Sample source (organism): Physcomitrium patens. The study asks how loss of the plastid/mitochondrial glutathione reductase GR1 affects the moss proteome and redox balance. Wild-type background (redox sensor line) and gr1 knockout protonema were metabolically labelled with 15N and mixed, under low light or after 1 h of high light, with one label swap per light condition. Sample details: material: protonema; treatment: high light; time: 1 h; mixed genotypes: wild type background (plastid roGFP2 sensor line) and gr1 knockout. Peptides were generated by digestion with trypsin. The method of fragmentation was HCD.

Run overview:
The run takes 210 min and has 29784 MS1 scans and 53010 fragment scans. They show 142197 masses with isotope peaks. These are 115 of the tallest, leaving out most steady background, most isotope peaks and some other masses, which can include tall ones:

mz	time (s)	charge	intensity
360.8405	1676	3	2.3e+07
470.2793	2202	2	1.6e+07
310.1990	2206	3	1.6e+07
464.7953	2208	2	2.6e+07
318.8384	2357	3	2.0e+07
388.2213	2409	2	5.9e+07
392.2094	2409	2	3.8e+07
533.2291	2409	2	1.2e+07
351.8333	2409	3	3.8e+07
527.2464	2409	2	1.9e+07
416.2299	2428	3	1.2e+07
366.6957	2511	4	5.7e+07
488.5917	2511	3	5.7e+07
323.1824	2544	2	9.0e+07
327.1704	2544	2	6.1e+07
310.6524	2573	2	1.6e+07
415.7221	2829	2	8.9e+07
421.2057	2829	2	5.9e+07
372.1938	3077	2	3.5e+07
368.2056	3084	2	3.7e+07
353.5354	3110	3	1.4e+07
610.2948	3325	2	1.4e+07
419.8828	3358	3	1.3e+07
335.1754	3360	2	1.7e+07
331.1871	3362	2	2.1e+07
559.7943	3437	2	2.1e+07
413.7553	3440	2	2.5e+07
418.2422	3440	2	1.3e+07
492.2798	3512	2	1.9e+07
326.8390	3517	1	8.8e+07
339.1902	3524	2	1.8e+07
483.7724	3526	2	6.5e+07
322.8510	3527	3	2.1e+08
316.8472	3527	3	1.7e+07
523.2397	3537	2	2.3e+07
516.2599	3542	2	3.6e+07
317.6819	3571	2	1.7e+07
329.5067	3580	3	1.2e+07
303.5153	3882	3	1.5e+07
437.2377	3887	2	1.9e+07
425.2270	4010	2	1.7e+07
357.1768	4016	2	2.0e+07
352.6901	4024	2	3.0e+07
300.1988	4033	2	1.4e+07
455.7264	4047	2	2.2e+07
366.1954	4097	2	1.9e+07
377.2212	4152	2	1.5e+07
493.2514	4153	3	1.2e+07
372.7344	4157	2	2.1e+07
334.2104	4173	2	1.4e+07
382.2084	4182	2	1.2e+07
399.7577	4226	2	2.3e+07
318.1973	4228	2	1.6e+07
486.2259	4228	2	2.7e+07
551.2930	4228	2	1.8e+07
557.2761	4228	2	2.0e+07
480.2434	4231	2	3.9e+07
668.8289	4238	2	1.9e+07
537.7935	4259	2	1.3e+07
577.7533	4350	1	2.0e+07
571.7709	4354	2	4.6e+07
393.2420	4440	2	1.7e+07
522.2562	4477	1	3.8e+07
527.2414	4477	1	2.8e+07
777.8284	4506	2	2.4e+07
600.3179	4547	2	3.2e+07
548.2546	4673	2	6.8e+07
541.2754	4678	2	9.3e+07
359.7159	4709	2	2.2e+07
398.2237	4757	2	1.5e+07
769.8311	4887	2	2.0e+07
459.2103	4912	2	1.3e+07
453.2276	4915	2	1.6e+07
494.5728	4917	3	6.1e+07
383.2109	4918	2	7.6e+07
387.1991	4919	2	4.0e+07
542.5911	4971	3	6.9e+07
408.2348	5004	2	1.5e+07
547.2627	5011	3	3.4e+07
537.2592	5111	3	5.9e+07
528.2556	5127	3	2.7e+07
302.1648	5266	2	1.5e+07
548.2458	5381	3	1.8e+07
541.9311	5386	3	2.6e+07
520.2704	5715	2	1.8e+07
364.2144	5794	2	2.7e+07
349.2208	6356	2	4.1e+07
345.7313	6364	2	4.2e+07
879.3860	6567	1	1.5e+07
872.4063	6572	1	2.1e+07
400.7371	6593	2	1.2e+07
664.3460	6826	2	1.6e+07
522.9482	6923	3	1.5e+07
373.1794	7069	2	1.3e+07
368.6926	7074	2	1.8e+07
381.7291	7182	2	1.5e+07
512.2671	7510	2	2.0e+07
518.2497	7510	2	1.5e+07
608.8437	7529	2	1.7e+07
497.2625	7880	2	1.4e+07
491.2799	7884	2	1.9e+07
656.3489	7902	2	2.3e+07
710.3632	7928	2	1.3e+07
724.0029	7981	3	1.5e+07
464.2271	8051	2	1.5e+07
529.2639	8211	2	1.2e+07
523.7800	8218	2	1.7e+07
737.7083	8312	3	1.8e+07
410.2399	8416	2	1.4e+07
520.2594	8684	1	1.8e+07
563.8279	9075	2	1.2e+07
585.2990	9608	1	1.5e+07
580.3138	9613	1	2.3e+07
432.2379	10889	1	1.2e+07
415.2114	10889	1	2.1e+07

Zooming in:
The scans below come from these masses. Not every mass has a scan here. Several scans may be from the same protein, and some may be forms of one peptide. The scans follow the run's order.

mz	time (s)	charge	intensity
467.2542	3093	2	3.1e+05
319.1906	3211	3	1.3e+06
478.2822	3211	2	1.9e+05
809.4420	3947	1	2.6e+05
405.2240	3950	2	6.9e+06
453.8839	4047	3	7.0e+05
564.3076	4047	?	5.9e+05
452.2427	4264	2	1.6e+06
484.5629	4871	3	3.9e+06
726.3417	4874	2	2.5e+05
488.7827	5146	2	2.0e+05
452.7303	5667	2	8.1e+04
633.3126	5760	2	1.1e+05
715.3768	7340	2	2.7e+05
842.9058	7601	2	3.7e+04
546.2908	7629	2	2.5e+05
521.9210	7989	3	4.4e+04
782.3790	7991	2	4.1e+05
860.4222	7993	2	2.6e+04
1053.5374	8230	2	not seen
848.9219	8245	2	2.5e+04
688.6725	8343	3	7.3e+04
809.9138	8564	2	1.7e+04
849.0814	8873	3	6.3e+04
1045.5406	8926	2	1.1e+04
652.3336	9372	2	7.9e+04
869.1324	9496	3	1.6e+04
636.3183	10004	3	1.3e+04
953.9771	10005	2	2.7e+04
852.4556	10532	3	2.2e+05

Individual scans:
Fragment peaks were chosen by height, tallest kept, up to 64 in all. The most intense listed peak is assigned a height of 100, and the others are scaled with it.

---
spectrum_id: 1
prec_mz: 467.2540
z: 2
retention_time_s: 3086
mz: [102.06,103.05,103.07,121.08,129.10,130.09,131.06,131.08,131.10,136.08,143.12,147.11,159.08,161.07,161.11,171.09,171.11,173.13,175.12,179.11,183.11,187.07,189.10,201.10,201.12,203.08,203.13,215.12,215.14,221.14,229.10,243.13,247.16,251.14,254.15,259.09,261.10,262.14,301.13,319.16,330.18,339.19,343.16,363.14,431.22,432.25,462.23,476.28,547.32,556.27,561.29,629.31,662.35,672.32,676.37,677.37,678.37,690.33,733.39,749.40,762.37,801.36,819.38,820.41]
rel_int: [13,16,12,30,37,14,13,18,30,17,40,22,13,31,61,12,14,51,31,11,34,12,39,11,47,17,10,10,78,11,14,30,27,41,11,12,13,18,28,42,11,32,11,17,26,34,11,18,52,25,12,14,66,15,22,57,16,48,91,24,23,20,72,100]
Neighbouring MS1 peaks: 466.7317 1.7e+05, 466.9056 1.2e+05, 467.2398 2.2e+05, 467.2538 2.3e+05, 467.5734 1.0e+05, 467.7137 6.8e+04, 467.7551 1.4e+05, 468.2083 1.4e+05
Candidate: LSADATTVR
Probability correct: 95%
Runners-up: nothing close
From: Uncharacterized protein (LOC112283755, A9TKP2)
Explained peaks:
* 820.41 = y8
* 733.39 = y7
* 662.35 = y6
* 547.32 = y5
* 173.13 = a2
* 201.12 = b2
* 183.11 = b2-H2O
* 175.12 = y1
* 476.28 = y4
* 254.15 = b3-H2O

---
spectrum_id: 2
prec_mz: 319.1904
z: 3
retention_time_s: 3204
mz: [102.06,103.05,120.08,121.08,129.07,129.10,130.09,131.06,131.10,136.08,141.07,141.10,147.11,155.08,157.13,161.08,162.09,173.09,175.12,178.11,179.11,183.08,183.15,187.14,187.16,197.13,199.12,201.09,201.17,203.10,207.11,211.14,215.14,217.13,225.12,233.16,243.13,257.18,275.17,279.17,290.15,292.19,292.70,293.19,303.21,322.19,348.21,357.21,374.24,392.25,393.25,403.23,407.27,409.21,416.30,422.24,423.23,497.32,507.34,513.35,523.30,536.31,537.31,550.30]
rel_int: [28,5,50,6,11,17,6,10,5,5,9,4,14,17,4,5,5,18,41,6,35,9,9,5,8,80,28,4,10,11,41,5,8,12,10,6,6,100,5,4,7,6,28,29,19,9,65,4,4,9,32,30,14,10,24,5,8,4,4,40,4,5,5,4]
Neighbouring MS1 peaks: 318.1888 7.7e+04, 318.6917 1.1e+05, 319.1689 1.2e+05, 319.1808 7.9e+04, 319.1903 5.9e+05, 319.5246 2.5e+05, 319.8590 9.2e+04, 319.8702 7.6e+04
Candidate: ELEAPLKR
Probability correct: 99%
Runners-up: nothing close
From: Uncharacterized protein (LOC112283755, A9TKP2)
Explained peaks:
* 257.18 = y4++
* 348.21 = y6-H2O++
* 175.12 = y1
* 513.35 = y4
* 102.06 = a1
* 292.70 = y5++
* 416.30 = y3
* 303.21 = y2
* 225.12 = b2-H2O
* 215.14 = a2
* 243.13 = b2

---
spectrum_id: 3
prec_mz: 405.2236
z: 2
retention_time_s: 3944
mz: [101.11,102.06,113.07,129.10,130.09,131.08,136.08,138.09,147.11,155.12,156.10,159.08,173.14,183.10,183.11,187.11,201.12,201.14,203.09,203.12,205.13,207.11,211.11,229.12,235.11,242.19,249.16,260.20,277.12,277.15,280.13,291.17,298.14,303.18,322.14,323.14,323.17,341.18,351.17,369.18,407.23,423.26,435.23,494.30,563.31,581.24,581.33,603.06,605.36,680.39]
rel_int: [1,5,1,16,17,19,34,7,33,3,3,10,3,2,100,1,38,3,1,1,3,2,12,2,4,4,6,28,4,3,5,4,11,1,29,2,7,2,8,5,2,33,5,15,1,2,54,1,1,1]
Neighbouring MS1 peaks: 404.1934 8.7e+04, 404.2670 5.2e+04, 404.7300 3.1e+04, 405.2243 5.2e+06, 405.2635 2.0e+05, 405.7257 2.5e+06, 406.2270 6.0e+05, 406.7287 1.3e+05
Candidate: EVSAYLK
Probability correct: 99%
Runners-up: nothing close
From: Elongation factor 1-alpha (LOC112288692, A9SA16)
Explained peaks:
* 581.33 = y5
* 201.12 = a2
* 136.08 = imm. Y
* 147.11 = y1
* 423.26 = y3
* 322.14 = internal SAY
* 260.20 = y2
* 131.08 = internal SA-CO
* 130.09 = y1-NH3
* 129.10 = y1-H2O
* 494.30 = y4
* 211.11 = b2-H2O
* 298.14 = b3-H2O
* 159.08 = internal SA
* 249.16 = internal YL-CO
* 369.18 = b4-H2O
* 102.06 = a1
* 435.23 = internal SAYL
* 235.11 = internal AY
* 242.19 = y2-H2O
* 291.17 = y5++
* 277.15 = internal YL
* 229.12 = b2
* 207.11 = internal AY-CO
* 563.31 = y5-H2O
* 101.11 = imm. K
* 680.39 = y6
* 187.11 = internal VS

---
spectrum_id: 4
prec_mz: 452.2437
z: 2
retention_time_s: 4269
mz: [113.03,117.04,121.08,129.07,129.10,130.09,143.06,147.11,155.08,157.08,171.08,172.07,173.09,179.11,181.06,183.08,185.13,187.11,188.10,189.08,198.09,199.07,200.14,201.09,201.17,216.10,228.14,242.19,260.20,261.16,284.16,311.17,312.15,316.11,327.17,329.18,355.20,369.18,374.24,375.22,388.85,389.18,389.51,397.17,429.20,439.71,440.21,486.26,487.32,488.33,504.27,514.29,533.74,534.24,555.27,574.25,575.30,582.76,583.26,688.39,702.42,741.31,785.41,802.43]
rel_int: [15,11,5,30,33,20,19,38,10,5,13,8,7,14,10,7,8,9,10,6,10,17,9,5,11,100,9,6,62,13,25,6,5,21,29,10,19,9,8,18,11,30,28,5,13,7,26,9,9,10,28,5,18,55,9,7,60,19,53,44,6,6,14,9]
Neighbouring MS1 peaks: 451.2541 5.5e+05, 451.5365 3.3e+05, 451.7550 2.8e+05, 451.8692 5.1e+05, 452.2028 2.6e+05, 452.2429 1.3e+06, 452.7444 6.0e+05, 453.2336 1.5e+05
Candidate: TNLAEDLK
Probability correct: 99%
Runners-up: nothing close
From: NAD-dependent epimerase/dehydratase domain-containing protein (LOC112280526, A0A7I4DCI4)
Explained peaks:
* 216.10 = b2
* 260.20 = y2
* 575.30 = y5
* 688.39 = y6
* 147.11 = y1
* 129.10 = y1-H2O
* 504.27 = y4
* 316.11 = internal AED
* 130.09 = y1-NH3
* 375.22 = y3
* 199.07 = b2-NH3
* 785.41 = y7-NH3
* 429.20 = internal LAED
* 329.18 = b3
* 198.09 = b2-H2O
* 188.10 = a2
* 486.26 = y4-H2O
* 802.43 = y7
* 242.19 = y2-H2O
* 311.17 = b3-H2O
* 312.15 = b3-NH3

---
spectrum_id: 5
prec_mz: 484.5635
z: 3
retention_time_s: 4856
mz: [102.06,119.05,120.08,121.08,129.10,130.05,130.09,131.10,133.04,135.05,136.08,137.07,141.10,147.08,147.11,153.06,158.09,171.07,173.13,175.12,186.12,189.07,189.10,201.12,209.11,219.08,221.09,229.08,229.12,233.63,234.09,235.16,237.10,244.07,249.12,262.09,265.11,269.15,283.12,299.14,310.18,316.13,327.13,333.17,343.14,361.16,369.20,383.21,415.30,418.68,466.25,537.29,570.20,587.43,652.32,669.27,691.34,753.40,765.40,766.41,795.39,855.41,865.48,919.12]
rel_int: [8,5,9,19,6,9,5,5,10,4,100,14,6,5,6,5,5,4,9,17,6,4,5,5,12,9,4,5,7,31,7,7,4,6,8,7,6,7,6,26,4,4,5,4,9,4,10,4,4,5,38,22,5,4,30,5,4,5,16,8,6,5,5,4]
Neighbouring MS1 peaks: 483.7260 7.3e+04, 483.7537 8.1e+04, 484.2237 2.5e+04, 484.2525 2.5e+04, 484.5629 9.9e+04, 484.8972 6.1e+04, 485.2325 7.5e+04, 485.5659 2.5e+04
Candidate: YYC(cam)TVIDAPGHR
Probability correct: 99%
Runners-up: nothing close
From: Elongation factor 1-alpha (LOC112288692, A9SA16)
Explained peaks:
* 136.08 = imm. Y
* 466.25 = y4
* 233.63 = y4++
* 652.32 = y6
* 299.14 = a2
* 537.29 = y5
* 175.12 = y1
* 765.40 = y7
* 369.20 = y3
* 133.04 = imm. C(cam)
* 173.13 = internal TV-CO
* 343.14 = internal C(cam)TV-H2O
* 229.12 = internal ID
* 269.15 = y5++
* 234.09 = internal C(cam)T-CO
* 262.09 = internal C(cam)T
* 244.07 = internal C(cam)T-H2O
* 201.12 = internal TV
* 158.09 = y1-NH3
* 570.20 = b4-H2O
* 669.27 = b5-H2O
* 327.13 = b2
* 383.21 = y7++
* 361.16 = internal C(cam)TV

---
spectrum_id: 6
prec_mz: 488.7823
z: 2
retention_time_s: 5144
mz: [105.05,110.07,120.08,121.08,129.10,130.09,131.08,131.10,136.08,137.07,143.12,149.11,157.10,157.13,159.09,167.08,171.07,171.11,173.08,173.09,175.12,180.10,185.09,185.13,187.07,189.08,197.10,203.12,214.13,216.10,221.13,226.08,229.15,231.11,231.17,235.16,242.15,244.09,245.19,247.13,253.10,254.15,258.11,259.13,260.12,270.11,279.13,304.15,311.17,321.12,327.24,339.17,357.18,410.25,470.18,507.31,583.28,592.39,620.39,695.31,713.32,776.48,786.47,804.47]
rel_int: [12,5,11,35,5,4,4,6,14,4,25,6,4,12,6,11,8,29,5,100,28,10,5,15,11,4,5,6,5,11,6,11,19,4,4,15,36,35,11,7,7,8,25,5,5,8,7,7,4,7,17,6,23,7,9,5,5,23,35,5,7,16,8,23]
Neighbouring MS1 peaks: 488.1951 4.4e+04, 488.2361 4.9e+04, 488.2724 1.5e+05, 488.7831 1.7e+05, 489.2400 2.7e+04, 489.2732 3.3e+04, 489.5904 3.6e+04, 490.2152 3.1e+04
Candidate: GRPVPIPSPG
Probability correct: 99%
Runners-up: nothing close
From: NAD-dependent epimerase/dehydratase domain-containing protein (LOC112280526, A0A7I4DCI4)
Explained peaks:
* 173.09 = y2
* 620.39 = b6
* 592.39 = a6
* 804.47 = b8
* 357.18 = y4
* 776.48 = a8
* 254.15 = b5++
* 786.47 = b8-H2O
* 410.25 = b4
* 339.17 = y4-H2O
* 214.13 = b2
* 260.12 = y3
* 507.31 = b5
* 197.10 = b2-NH3

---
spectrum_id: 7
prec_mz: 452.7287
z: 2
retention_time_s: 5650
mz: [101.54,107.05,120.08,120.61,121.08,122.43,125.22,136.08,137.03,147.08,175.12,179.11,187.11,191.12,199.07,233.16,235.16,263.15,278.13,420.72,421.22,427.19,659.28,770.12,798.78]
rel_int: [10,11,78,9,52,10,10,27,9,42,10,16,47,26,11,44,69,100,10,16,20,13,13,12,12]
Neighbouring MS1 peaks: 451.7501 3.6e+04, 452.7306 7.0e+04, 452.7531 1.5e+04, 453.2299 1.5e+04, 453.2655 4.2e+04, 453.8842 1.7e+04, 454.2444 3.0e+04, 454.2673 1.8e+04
Candidate: none found

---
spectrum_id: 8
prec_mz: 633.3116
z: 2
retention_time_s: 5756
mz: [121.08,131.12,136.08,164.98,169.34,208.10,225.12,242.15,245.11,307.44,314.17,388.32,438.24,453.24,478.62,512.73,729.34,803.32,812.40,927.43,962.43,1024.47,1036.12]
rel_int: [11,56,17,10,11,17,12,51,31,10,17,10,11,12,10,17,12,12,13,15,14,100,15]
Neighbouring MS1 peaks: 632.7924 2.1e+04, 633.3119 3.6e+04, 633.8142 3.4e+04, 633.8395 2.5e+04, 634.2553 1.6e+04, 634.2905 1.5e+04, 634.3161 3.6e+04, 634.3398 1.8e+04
Candidate: IQPDTWSGAYK
Probability correct: 90%
Runners-up: nothing close
From: GS catalytic domain-containing protein (LOC112282347, A0A2K1LAP0)
Explained peaks:
* 1024.47 = y9
* 242.15 = b2
* 512.73 = y9++
* 136.08 = imm. Y
* 927.43 = y8
* 812.40 = y7
* 225.12 = b2-NH3
* 438.24 = y4

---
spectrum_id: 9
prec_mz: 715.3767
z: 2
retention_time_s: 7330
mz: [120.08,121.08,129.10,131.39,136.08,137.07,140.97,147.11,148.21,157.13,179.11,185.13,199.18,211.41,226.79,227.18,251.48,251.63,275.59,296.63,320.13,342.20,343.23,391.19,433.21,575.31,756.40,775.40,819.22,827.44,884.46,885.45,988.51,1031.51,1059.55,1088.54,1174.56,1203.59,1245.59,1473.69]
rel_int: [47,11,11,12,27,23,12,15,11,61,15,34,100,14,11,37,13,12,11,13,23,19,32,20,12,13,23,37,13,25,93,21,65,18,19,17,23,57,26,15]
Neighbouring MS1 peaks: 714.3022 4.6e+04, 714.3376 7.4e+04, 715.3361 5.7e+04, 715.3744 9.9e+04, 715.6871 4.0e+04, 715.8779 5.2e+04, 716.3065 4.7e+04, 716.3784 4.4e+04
Candidate: LLDGFGANANNPVK
Probability correct: 99%
Runners-up: nothing close
From: Uncharacterized protein (LOC112283755, A9TKP2)
Explained peaks:
* 199.18 = a2
* 884.46 = y9
* 1203.59 = y12
* 120.08 = imm. F
* 227.18 = b2
* 343.23 = y3
* 827.44 = y8
* 320.13 = internal DGF
* 756.40 = y7
* 342.20 = b3
* 1088.54 = y11
* 147.11 = y1
* 433.21 = internal LDGF
* 129.10 = y1-H2O

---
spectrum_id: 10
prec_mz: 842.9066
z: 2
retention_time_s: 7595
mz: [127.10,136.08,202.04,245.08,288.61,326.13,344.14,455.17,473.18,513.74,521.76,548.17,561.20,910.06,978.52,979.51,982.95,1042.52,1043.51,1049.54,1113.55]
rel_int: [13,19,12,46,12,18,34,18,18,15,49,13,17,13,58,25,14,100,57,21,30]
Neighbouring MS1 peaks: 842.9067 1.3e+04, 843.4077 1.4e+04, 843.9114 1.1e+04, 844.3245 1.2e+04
Candidate: EVDEVAPPPAATM(ox)WR
Probability correct: 90%
Runners-up: nothing close
From: Uncharacterized protein (LOC112283755, A9TKP2)
Explained peaks:
* 1042.52 = y9
* 521.76 = y9++
* 245.08 = internal DE
* 344.14 = b3
* 1113.55 = y10
* 326.13 = b3-H2O
* 455.17 = b4-H2O
* 473.18 = b4

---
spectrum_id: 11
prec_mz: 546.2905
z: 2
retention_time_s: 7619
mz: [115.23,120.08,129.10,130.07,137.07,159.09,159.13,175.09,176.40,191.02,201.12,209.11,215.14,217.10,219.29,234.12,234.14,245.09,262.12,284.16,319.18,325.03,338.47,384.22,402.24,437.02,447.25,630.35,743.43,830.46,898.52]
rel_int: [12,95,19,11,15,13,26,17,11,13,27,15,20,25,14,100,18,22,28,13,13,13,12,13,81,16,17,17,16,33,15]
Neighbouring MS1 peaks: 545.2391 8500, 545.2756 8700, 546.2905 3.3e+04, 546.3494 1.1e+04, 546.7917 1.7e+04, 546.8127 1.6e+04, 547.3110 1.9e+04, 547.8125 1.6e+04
Candidate: NFSLDIPASK
Probability correct: 99%
Runners-up: nothing close
From: Uncharacterized protein (LOC112283755, A9TKP2)
Explained peaks:
* 234.12 = a2
* 120.08 = imm. F
* 402.24 = y4
* 830.46 = y8
* 262.12 = b2
* 201.12 = internal SL
* 245.09 = b2-NH3
* 129.10 = y1-H2O
* 234.14 = y2
* 630.35 = y6
* 743.43 = y7
* 384.22 = y4-H2O

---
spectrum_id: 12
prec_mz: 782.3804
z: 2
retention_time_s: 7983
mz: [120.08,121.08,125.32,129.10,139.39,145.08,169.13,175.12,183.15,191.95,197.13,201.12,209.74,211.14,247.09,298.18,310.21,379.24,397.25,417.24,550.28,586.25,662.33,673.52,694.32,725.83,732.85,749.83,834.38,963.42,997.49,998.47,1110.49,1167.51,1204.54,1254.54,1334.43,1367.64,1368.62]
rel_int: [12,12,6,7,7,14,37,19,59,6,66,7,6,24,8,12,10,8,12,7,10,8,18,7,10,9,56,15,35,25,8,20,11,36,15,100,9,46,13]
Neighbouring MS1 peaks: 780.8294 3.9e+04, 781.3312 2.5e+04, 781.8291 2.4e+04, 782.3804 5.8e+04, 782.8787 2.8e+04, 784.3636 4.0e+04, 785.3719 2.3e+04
Candidate: VPISGFEGDNMIER
Probability correct: 99%
Runners-up: nothing close
From: Elongation factor 1-alpha (LOC112288692, A9SA16)
Explained peaks:
* 1254.54 = y11
* 197.13 = b2
* 183.15 = internal PI-CO
* 732.85 = y13++
* 1367.64 = y12
* 169.13 = a2
* 1167.51 = y10
* 834.38 = y7
* 963.42 = y8
* 211.14 = internal PI
* 998.47 = b10-H2O
* 175.12 = y1
* 662.33 = y5
* 120.08 = imm. F
* 298.18 = internal PIS
* 397.25 = b4
* 1110.49 = y9
* 310.21 = b3
* 379.24 = b4-H2O
* 417.24 = y3
* 201.12 = internal IS

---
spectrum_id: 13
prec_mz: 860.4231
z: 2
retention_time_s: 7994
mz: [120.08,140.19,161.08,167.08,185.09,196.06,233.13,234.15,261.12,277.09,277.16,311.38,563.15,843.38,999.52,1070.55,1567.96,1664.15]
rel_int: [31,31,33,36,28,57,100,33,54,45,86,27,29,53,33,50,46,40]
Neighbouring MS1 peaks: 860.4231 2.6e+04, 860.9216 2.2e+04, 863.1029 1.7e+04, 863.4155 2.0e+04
Candidate: EM(ox)PYIASM(ox)GIYVVSK
Probability correct: 80%
Runners-up: anything else (confidence 20%)
From: Glucose-1-phosphate adenylyltransferase (LOC112285008, A9RD31), if the peptide is right
Explained peaks:
* 1070.55 = y10
* 277.09 = b2
* 999.52 = y9
* 234.15 = y2

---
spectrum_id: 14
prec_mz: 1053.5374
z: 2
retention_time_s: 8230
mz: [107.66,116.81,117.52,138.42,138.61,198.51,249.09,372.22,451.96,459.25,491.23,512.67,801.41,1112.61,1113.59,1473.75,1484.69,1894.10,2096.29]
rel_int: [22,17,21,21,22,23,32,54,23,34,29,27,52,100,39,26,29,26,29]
Candidate: IFTM(ox)IDQQPTINVESPGAK with an M+1 precursor
Probability correct: 60%
Runners-up: anything else (confidence 40%)
From: Uncharacterized protein (LOC112283755, A9TKP2), if the peptide is right
Explained peaks:
* 1112.61 = y11
* 372.22 = y4
* 801.41 = y8
* 459.25 = y5
* 249.09 = internal TM(ox)
* 491.23 = b4-H2O

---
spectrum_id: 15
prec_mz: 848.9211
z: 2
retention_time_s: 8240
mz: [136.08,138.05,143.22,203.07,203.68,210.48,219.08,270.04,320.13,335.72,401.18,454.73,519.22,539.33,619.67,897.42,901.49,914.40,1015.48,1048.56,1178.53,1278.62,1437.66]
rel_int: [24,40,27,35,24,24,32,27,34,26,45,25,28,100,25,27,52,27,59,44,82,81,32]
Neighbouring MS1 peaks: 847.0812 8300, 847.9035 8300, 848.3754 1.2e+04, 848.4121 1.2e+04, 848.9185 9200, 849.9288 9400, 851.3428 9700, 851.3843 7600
Candidate: AM(ox)TVETFAQYPPLGR
Probability correct: 90%
Runners-up: nothing close
From: a variant or close relative of Elongation factor 1-alpha (LOC112288692, A9SA16)
Explained peaks:
* 539.33 = y5
* 901.49 = y8
* 401.18 = b4-H2O
* 1048.56 = y9
* 320.13 = b3
* 219.08 = b2
* 136.08 = imm. Y

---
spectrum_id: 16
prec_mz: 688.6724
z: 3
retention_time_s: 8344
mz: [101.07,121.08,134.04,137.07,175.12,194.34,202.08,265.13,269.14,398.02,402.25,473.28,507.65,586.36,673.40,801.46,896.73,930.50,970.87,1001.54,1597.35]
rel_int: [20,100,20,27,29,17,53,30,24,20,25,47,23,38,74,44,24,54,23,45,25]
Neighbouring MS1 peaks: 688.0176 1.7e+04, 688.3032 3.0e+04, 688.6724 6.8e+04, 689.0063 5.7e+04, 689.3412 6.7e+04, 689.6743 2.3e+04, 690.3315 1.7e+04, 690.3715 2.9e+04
Candidate: SNEAYAEAGGIAEQSIAQVR
Probability correct: 90%
Runners-up: nothing close
From: Uncharacterized protein (LOC112283755, A9TKP2)
Explained peaks:
* 673.40 = y6
* 930.50 = y8
* 202.08 = b2
* 473.28 = y4
* 1001.54 = y9
* 801.46 = y7
* 586.36 = y5
* 175.12 = y1
* 402.25 = y3
* 101.07 = imm. Q

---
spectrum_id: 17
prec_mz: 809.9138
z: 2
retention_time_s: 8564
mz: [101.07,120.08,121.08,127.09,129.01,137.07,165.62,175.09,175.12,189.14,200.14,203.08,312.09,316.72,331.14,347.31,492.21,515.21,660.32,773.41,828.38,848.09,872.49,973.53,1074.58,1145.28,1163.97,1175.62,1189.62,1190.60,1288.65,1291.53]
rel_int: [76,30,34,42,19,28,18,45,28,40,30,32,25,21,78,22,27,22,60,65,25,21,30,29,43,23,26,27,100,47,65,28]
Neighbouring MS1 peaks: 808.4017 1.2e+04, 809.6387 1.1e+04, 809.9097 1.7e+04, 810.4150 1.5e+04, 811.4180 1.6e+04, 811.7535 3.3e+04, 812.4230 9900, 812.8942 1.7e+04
Candidate: AMQVDTTVLGLDAER
Probability correct: 99%
Runners-up: nothing close
From: Glucose-1-phosphate adenylyltransferase (LOC112285008, A9RD31)
Explained peaks:
* 1189.62 = y11
* 331.14 = b3
* 101.07 = imm. Q
* 773.41 = y7
* 1288.65 = y12
* 660.32 = y6
* 175.09 = a2
* 1074.58 = y10
* 203.08 = b2
* 872.49 = y8
* 973.53 = y9
* 175.12 = y1
* 828.38 = b8-H2O

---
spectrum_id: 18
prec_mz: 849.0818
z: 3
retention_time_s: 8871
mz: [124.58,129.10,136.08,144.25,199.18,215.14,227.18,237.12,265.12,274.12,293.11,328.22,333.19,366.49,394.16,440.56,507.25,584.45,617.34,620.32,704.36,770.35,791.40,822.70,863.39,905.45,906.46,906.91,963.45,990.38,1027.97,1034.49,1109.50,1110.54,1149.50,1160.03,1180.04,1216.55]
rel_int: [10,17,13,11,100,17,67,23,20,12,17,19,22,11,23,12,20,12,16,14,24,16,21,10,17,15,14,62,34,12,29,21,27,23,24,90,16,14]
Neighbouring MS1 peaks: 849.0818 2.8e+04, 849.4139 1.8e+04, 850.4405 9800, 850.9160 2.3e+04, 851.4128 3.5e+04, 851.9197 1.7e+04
Candidate: ILTYEISWFDKDENSSGQVSAR
Probability correct: 99%
Runners-up: nothing close
From: Uncharacterized protein (LOC112283755, A9TKP2)
Explained peaks:
* 199.18 = a2
* 1160.03 = y20++
* 227.18 = b2
* 906.91 = y16++
* 963.45 = y17++
* 1027.97 = y18++
* 1109.50 = y19++
* 1149.50 = y11
* 704.36 = y7
* 394.16 = internal TYE
* 237.12 = internal TY-CO
* 333.19 = y3
* 791.40 = y8
* 1034.49 = y10
* 507.25 = internal LTYE
* 265.12 = internal TY
* 328.22 = b3
* 215.14 = internal LT
* 863.39 = y15++
* 293.11 = internal YE
* 617.34 = y6
* 770.35 = y14++
* 905.45 = y9
* 620.32 = b5
* 1216.55 = y21++
* 136.08 = imm. Y
* 274.12 = internal SW

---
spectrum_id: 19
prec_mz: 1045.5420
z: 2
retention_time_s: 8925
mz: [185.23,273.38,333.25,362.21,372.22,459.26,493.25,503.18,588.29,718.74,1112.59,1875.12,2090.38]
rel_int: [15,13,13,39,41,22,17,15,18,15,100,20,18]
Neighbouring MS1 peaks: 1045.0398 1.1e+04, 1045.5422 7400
Candidate: IFTMIDQQPTINVESPGAK with an M+1 precursor
Probability correct: 90%
Runners-up: nothing close
From: Uncharacterized protein (LOC112283755, A9TKP2)
Explained peaks:
* 1112.59 = y11
* 372.22 = y4
* 362.21 = b3
* 459.26 = y5
* 588.29 = y6
* 493.25 = b4

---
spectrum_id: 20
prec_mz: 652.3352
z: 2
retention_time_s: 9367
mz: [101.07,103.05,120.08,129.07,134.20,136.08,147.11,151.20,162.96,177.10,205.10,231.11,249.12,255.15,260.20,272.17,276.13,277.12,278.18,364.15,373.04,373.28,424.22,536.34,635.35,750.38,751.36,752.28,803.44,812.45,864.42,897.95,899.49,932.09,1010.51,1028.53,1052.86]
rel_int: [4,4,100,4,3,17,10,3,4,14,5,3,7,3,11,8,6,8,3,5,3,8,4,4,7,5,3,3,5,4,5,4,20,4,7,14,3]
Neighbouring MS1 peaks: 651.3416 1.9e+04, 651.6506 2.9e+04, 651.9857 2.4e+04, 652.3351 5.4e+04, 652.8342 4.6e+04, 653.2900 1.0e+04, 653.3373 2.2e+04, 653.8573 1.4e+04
Candidate: AGFESEFYLLK
Probability correct: 99%
Runners-up: nothing close
From: GS catalytic domain-containing protein (LOC112282347, A0A2K1LAP0)
Explained peaks:
* 120.08 = imm. F
* 899.49 = y7
* 136.08 = imm. Y
* 177.10 = internal GF-CO
* 1028.53 = y8
* 260.20 = y2
* 147.11 = y1
* 277.12 = internal FE
* 373.28 = y3
* 249.12 = internal FE-CO
* 276.13 = b3
* 364.15 = internal FES
* 205.10 = internal GF
* 424.22 = internal FYL
* 812.45 = y6
* 129.07 = b2
* 101.07 = a2
* 536.34 = y4

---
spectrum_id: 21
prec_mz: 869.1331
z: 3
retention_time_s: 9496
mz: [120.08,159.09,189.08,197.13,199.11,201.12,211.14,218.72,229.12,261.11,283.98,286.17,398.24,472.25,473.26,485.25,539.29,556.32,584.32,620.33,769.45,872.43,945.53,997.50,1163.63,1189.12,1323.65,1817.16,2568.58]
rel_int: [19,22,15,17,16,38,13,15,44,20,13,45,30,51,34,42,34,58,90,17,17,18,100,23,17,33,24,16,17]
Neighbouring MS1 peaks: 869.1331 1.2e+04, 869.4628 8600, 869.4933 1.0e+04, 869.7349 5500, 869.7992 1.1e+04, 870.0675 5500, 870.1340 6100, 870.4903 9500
Candidate: VETGIIRPGM(ox)LVC(cam)FAPTGLTTEVK
Probability correct: 60%
Runners-up: anything else (confidence 40%)
From: Elongation factor 1-alpha (LOC112288692, A9SA16), if the peptide is right
Explained peaks:
* 945.53 = y9
* 229.12 = b2
* 201.12 = a2
* 473.26 = y9++
* 1189.12 = y22++
* 1323.65 = y12
* 120.08 = imm. F
* 1163.63 = y11
* 769.45 = b7

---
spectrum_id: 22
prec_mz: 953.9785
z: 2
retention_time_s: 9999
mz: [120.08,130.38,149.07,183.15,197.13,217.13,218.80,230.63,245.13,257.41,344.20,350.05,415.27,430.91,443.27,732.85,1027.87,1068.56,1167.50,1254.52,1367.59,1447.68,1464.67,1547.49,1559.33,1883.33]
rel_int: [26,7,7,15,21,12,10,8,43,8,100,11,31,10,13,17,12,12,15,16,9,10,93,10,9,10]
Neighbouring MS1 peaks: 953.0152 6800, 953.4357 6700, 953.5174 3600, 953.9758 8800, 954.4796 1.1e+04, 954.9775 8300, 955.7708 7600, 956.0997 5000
Against scan 12, the neutral mass is about 343.20 Da heavier. Shared peaks include scan 12's b2, y10, y11 and y13++.
Candidate: VPFVPISGFEGDNMIER
Probability correct: 90%
Runners-up: nothing close
From: Elongation factor 1-alpha (LOC112288692, A9SA16)
Explained peaks:
* 344.20 = b3
* 1464.67 = y13
* 245.13 = internal PF
* 415.27 = a4
* 120.08 = imm. F
* 197.13 = b2
* 732.85 = y13++
* 1254.52 = y11
* 1167.50 = y10
* 443.27 = b4
* 217.13 = internal PF-CO
* 1447.68 = y13-NH3

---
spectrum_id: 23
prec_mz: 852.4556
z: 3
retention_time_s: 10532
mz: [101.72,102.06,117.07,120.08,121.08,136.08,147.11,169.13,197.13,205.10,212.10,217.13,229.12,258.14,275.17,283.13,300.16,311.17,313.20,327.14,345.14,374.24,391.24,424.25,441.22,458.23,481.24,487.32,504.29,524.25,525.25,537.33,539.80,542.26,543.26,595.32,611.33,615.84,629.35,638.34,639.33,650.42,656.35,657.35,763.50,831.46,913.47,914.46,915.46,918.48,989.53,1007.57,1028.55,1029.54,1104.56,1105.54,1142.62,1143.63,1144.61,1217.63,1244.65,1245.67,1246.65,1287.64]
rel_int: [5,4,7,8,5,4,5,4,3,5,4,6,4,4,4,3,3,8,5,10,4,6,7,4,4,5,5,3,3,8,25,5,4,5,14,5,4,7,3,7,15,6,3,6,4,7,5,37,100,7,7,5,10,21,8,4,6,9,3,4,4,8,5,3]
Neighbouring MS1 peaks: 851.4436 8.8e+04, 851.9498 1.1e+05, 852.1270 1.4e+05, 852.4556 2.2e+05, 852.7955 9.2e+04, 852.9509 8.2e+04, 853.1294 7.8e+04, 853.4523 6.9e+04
Candidate: NPVILLLDEATSALDASSEQIVQK with an M+1 precursor
Probability correct: 99%
Runners-up: nothing close
From: Uncharacterized protein (LOC112283755, A9TKP2)
Explained peaks:
* 1104.56 = y10
* 311.17 = b3
* 918.48 = y8
* 989.53 = y9
* 831.46 = y7
* 374.24 = y3
* 650.42 = b6
* 1007.57 = b9
* 147.11 = y1
* 537.33 = b5
* 258.14 = y2-NH3
* 275.17 = y2
* 212.10 = b2
* 102.06 = imm. E
* 424.25 = b4
* 1217.63 = y11
* 763.50 = b7
* 487.32 = y4

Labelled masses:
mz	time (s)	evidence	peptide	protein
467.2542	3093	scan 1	LSADATTVR	Uncharacterized protein (A9TKP2)
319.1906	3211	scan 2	ELEAPLKR	Uncharacterized protein (A9TKP2)
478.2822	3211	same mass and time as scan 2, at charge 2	ELEAPLKR	Uncharacterized protein (A9TKP2)
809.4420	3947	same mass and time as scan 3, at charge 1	EVSAYLK	Elongation factor 1-alpha (A9SA16)
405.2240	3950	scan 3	EVSAYLK	Elongation factor 1-alpha (A9SA16)
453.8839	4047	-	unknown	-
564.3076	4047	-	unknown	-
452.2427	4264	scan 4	TNLAEDLK	NAD-dependent epimerase/dehydratase domain-containing protein (A0A7I4DCI4)
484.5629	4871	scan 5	YYC(cam)TVIDAPGHR	Elongation factor 1-alpha (A9SA16)
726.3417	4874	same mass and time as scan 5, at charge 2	YYC(cam)TVIDAPGHR	Elongation factor 1-alpha (A9SA16)
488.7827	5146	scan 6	GRPVPIPSPG	NAD-dependent epimerase/dehydratase domain-containing protein (A0A7I4DCI4)
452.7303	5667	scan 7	unknown	-
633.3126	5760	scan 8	IQPDTWSGAYK	GS catalytic domain-containing protein (A0A2K1LAP0)
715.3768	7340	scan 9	LLDGFGANANNPVK	Uncharacterized protein (A9TKP2)
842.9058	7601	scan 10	EVDEVAPPPAATM(ox)WR	Uncharacterized protein (A9TKP2)
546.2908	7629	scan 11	NFSLDIPASK	Uncharacterized protein (A9TKP2)
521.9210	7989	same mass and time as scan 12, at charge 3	VPISGFEGDNMIER	Elongation factor 1-alpha (A9SA16)
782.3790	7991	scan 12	VPISGFEGDNMIER	Elongation factor 1-alpha (A9SA16)
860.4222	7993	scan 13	EM(ox)PYIASM(ox)GIYVVSK (uncertain)	Glucose-1-phosphate adenylyltransferase (A9RD31), if the peptide is right
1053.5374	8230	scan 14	IFTM(ox)IDQQPTINVESPGAK with an M+1 precursor (uncertain)	Uncharacterized protein (A9TKP2), if the peptide is right
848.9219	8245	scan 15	AM(ox)TVETFAQYPPLGR	a variant or close relative of Elongation factor 1-alpha (A9SA16)
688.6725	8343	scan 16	SNEAYAEAGGIAEQSIAQVR	Uncharacterized protein (A9TKP2)
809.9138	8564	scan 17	AMQVDTTVLGLDAER	Glucose-1-phosphate adenylyltransferase (A9RD31)
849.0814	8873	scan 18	ILTYEISWFDKDENSSGQVSAR	Uncharacterized protein (A9TKP2)
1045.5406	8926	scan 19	IFTMIDQQPTINVESPGAK with an M+1 precursor	Uncharacterized protein (A9TKP2)
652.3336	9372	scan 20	AGFESEFYLLK	GS catalytic domain-containing protein (A0A2K1LAP0)
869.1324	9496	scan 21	VETGIIRPGM(ox)LVC(cam)FAPTGLTTEVK (uncertain)	Elongation factor 1-alpha (A9SA16), if the peptide is right
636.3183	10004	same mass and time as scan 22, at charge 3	VPFVPISGFEGDNMIER	Elongation factor 1-alpha (A9SA16)
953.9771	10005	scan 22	VPFVPISGFEGDNMIER	Elongation factor 1-alpha (A9SA16)
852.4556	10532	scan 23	NPVILLLDEATSALDASSEQIVQK with an M+1 precursor	Uncharacterized protein (A9TKP2)

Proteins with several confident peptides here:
- Scans 1, 2, 9, 10, 11, 16, 18, 19 and 23: 9 peptides of Uncharacterized protein (LOC112283755, A9TKP2). These scans cover residues 106-119, 257-276, 379-397, 426-435, 562-585, 694-708, 804-834 and 931-938 of its 1284 residues. Scan 14 may belong here too.
- Scans 3, 5, 12, 15 and 22: 5 peptides of Elongation factor 1-alpha (LOC112288692, A9SA16) or of its close relatives. Scan 21 may belong here too.
- Scans 4 and 6: 2 peptides of NAD-dependent epimerase/dehydratase domain-containing protein (LOC112280526, A0A7I4DCI4). These scans cover residues 276-285 and 383-390 of its 425 residues.
- Scans 8 and 20: 2 peptides of GS catalytic domain-containing protein (LOC112282347, A0A2K1LAP0). These scans cover residues 596-606 and 767-777 of its 908 residues.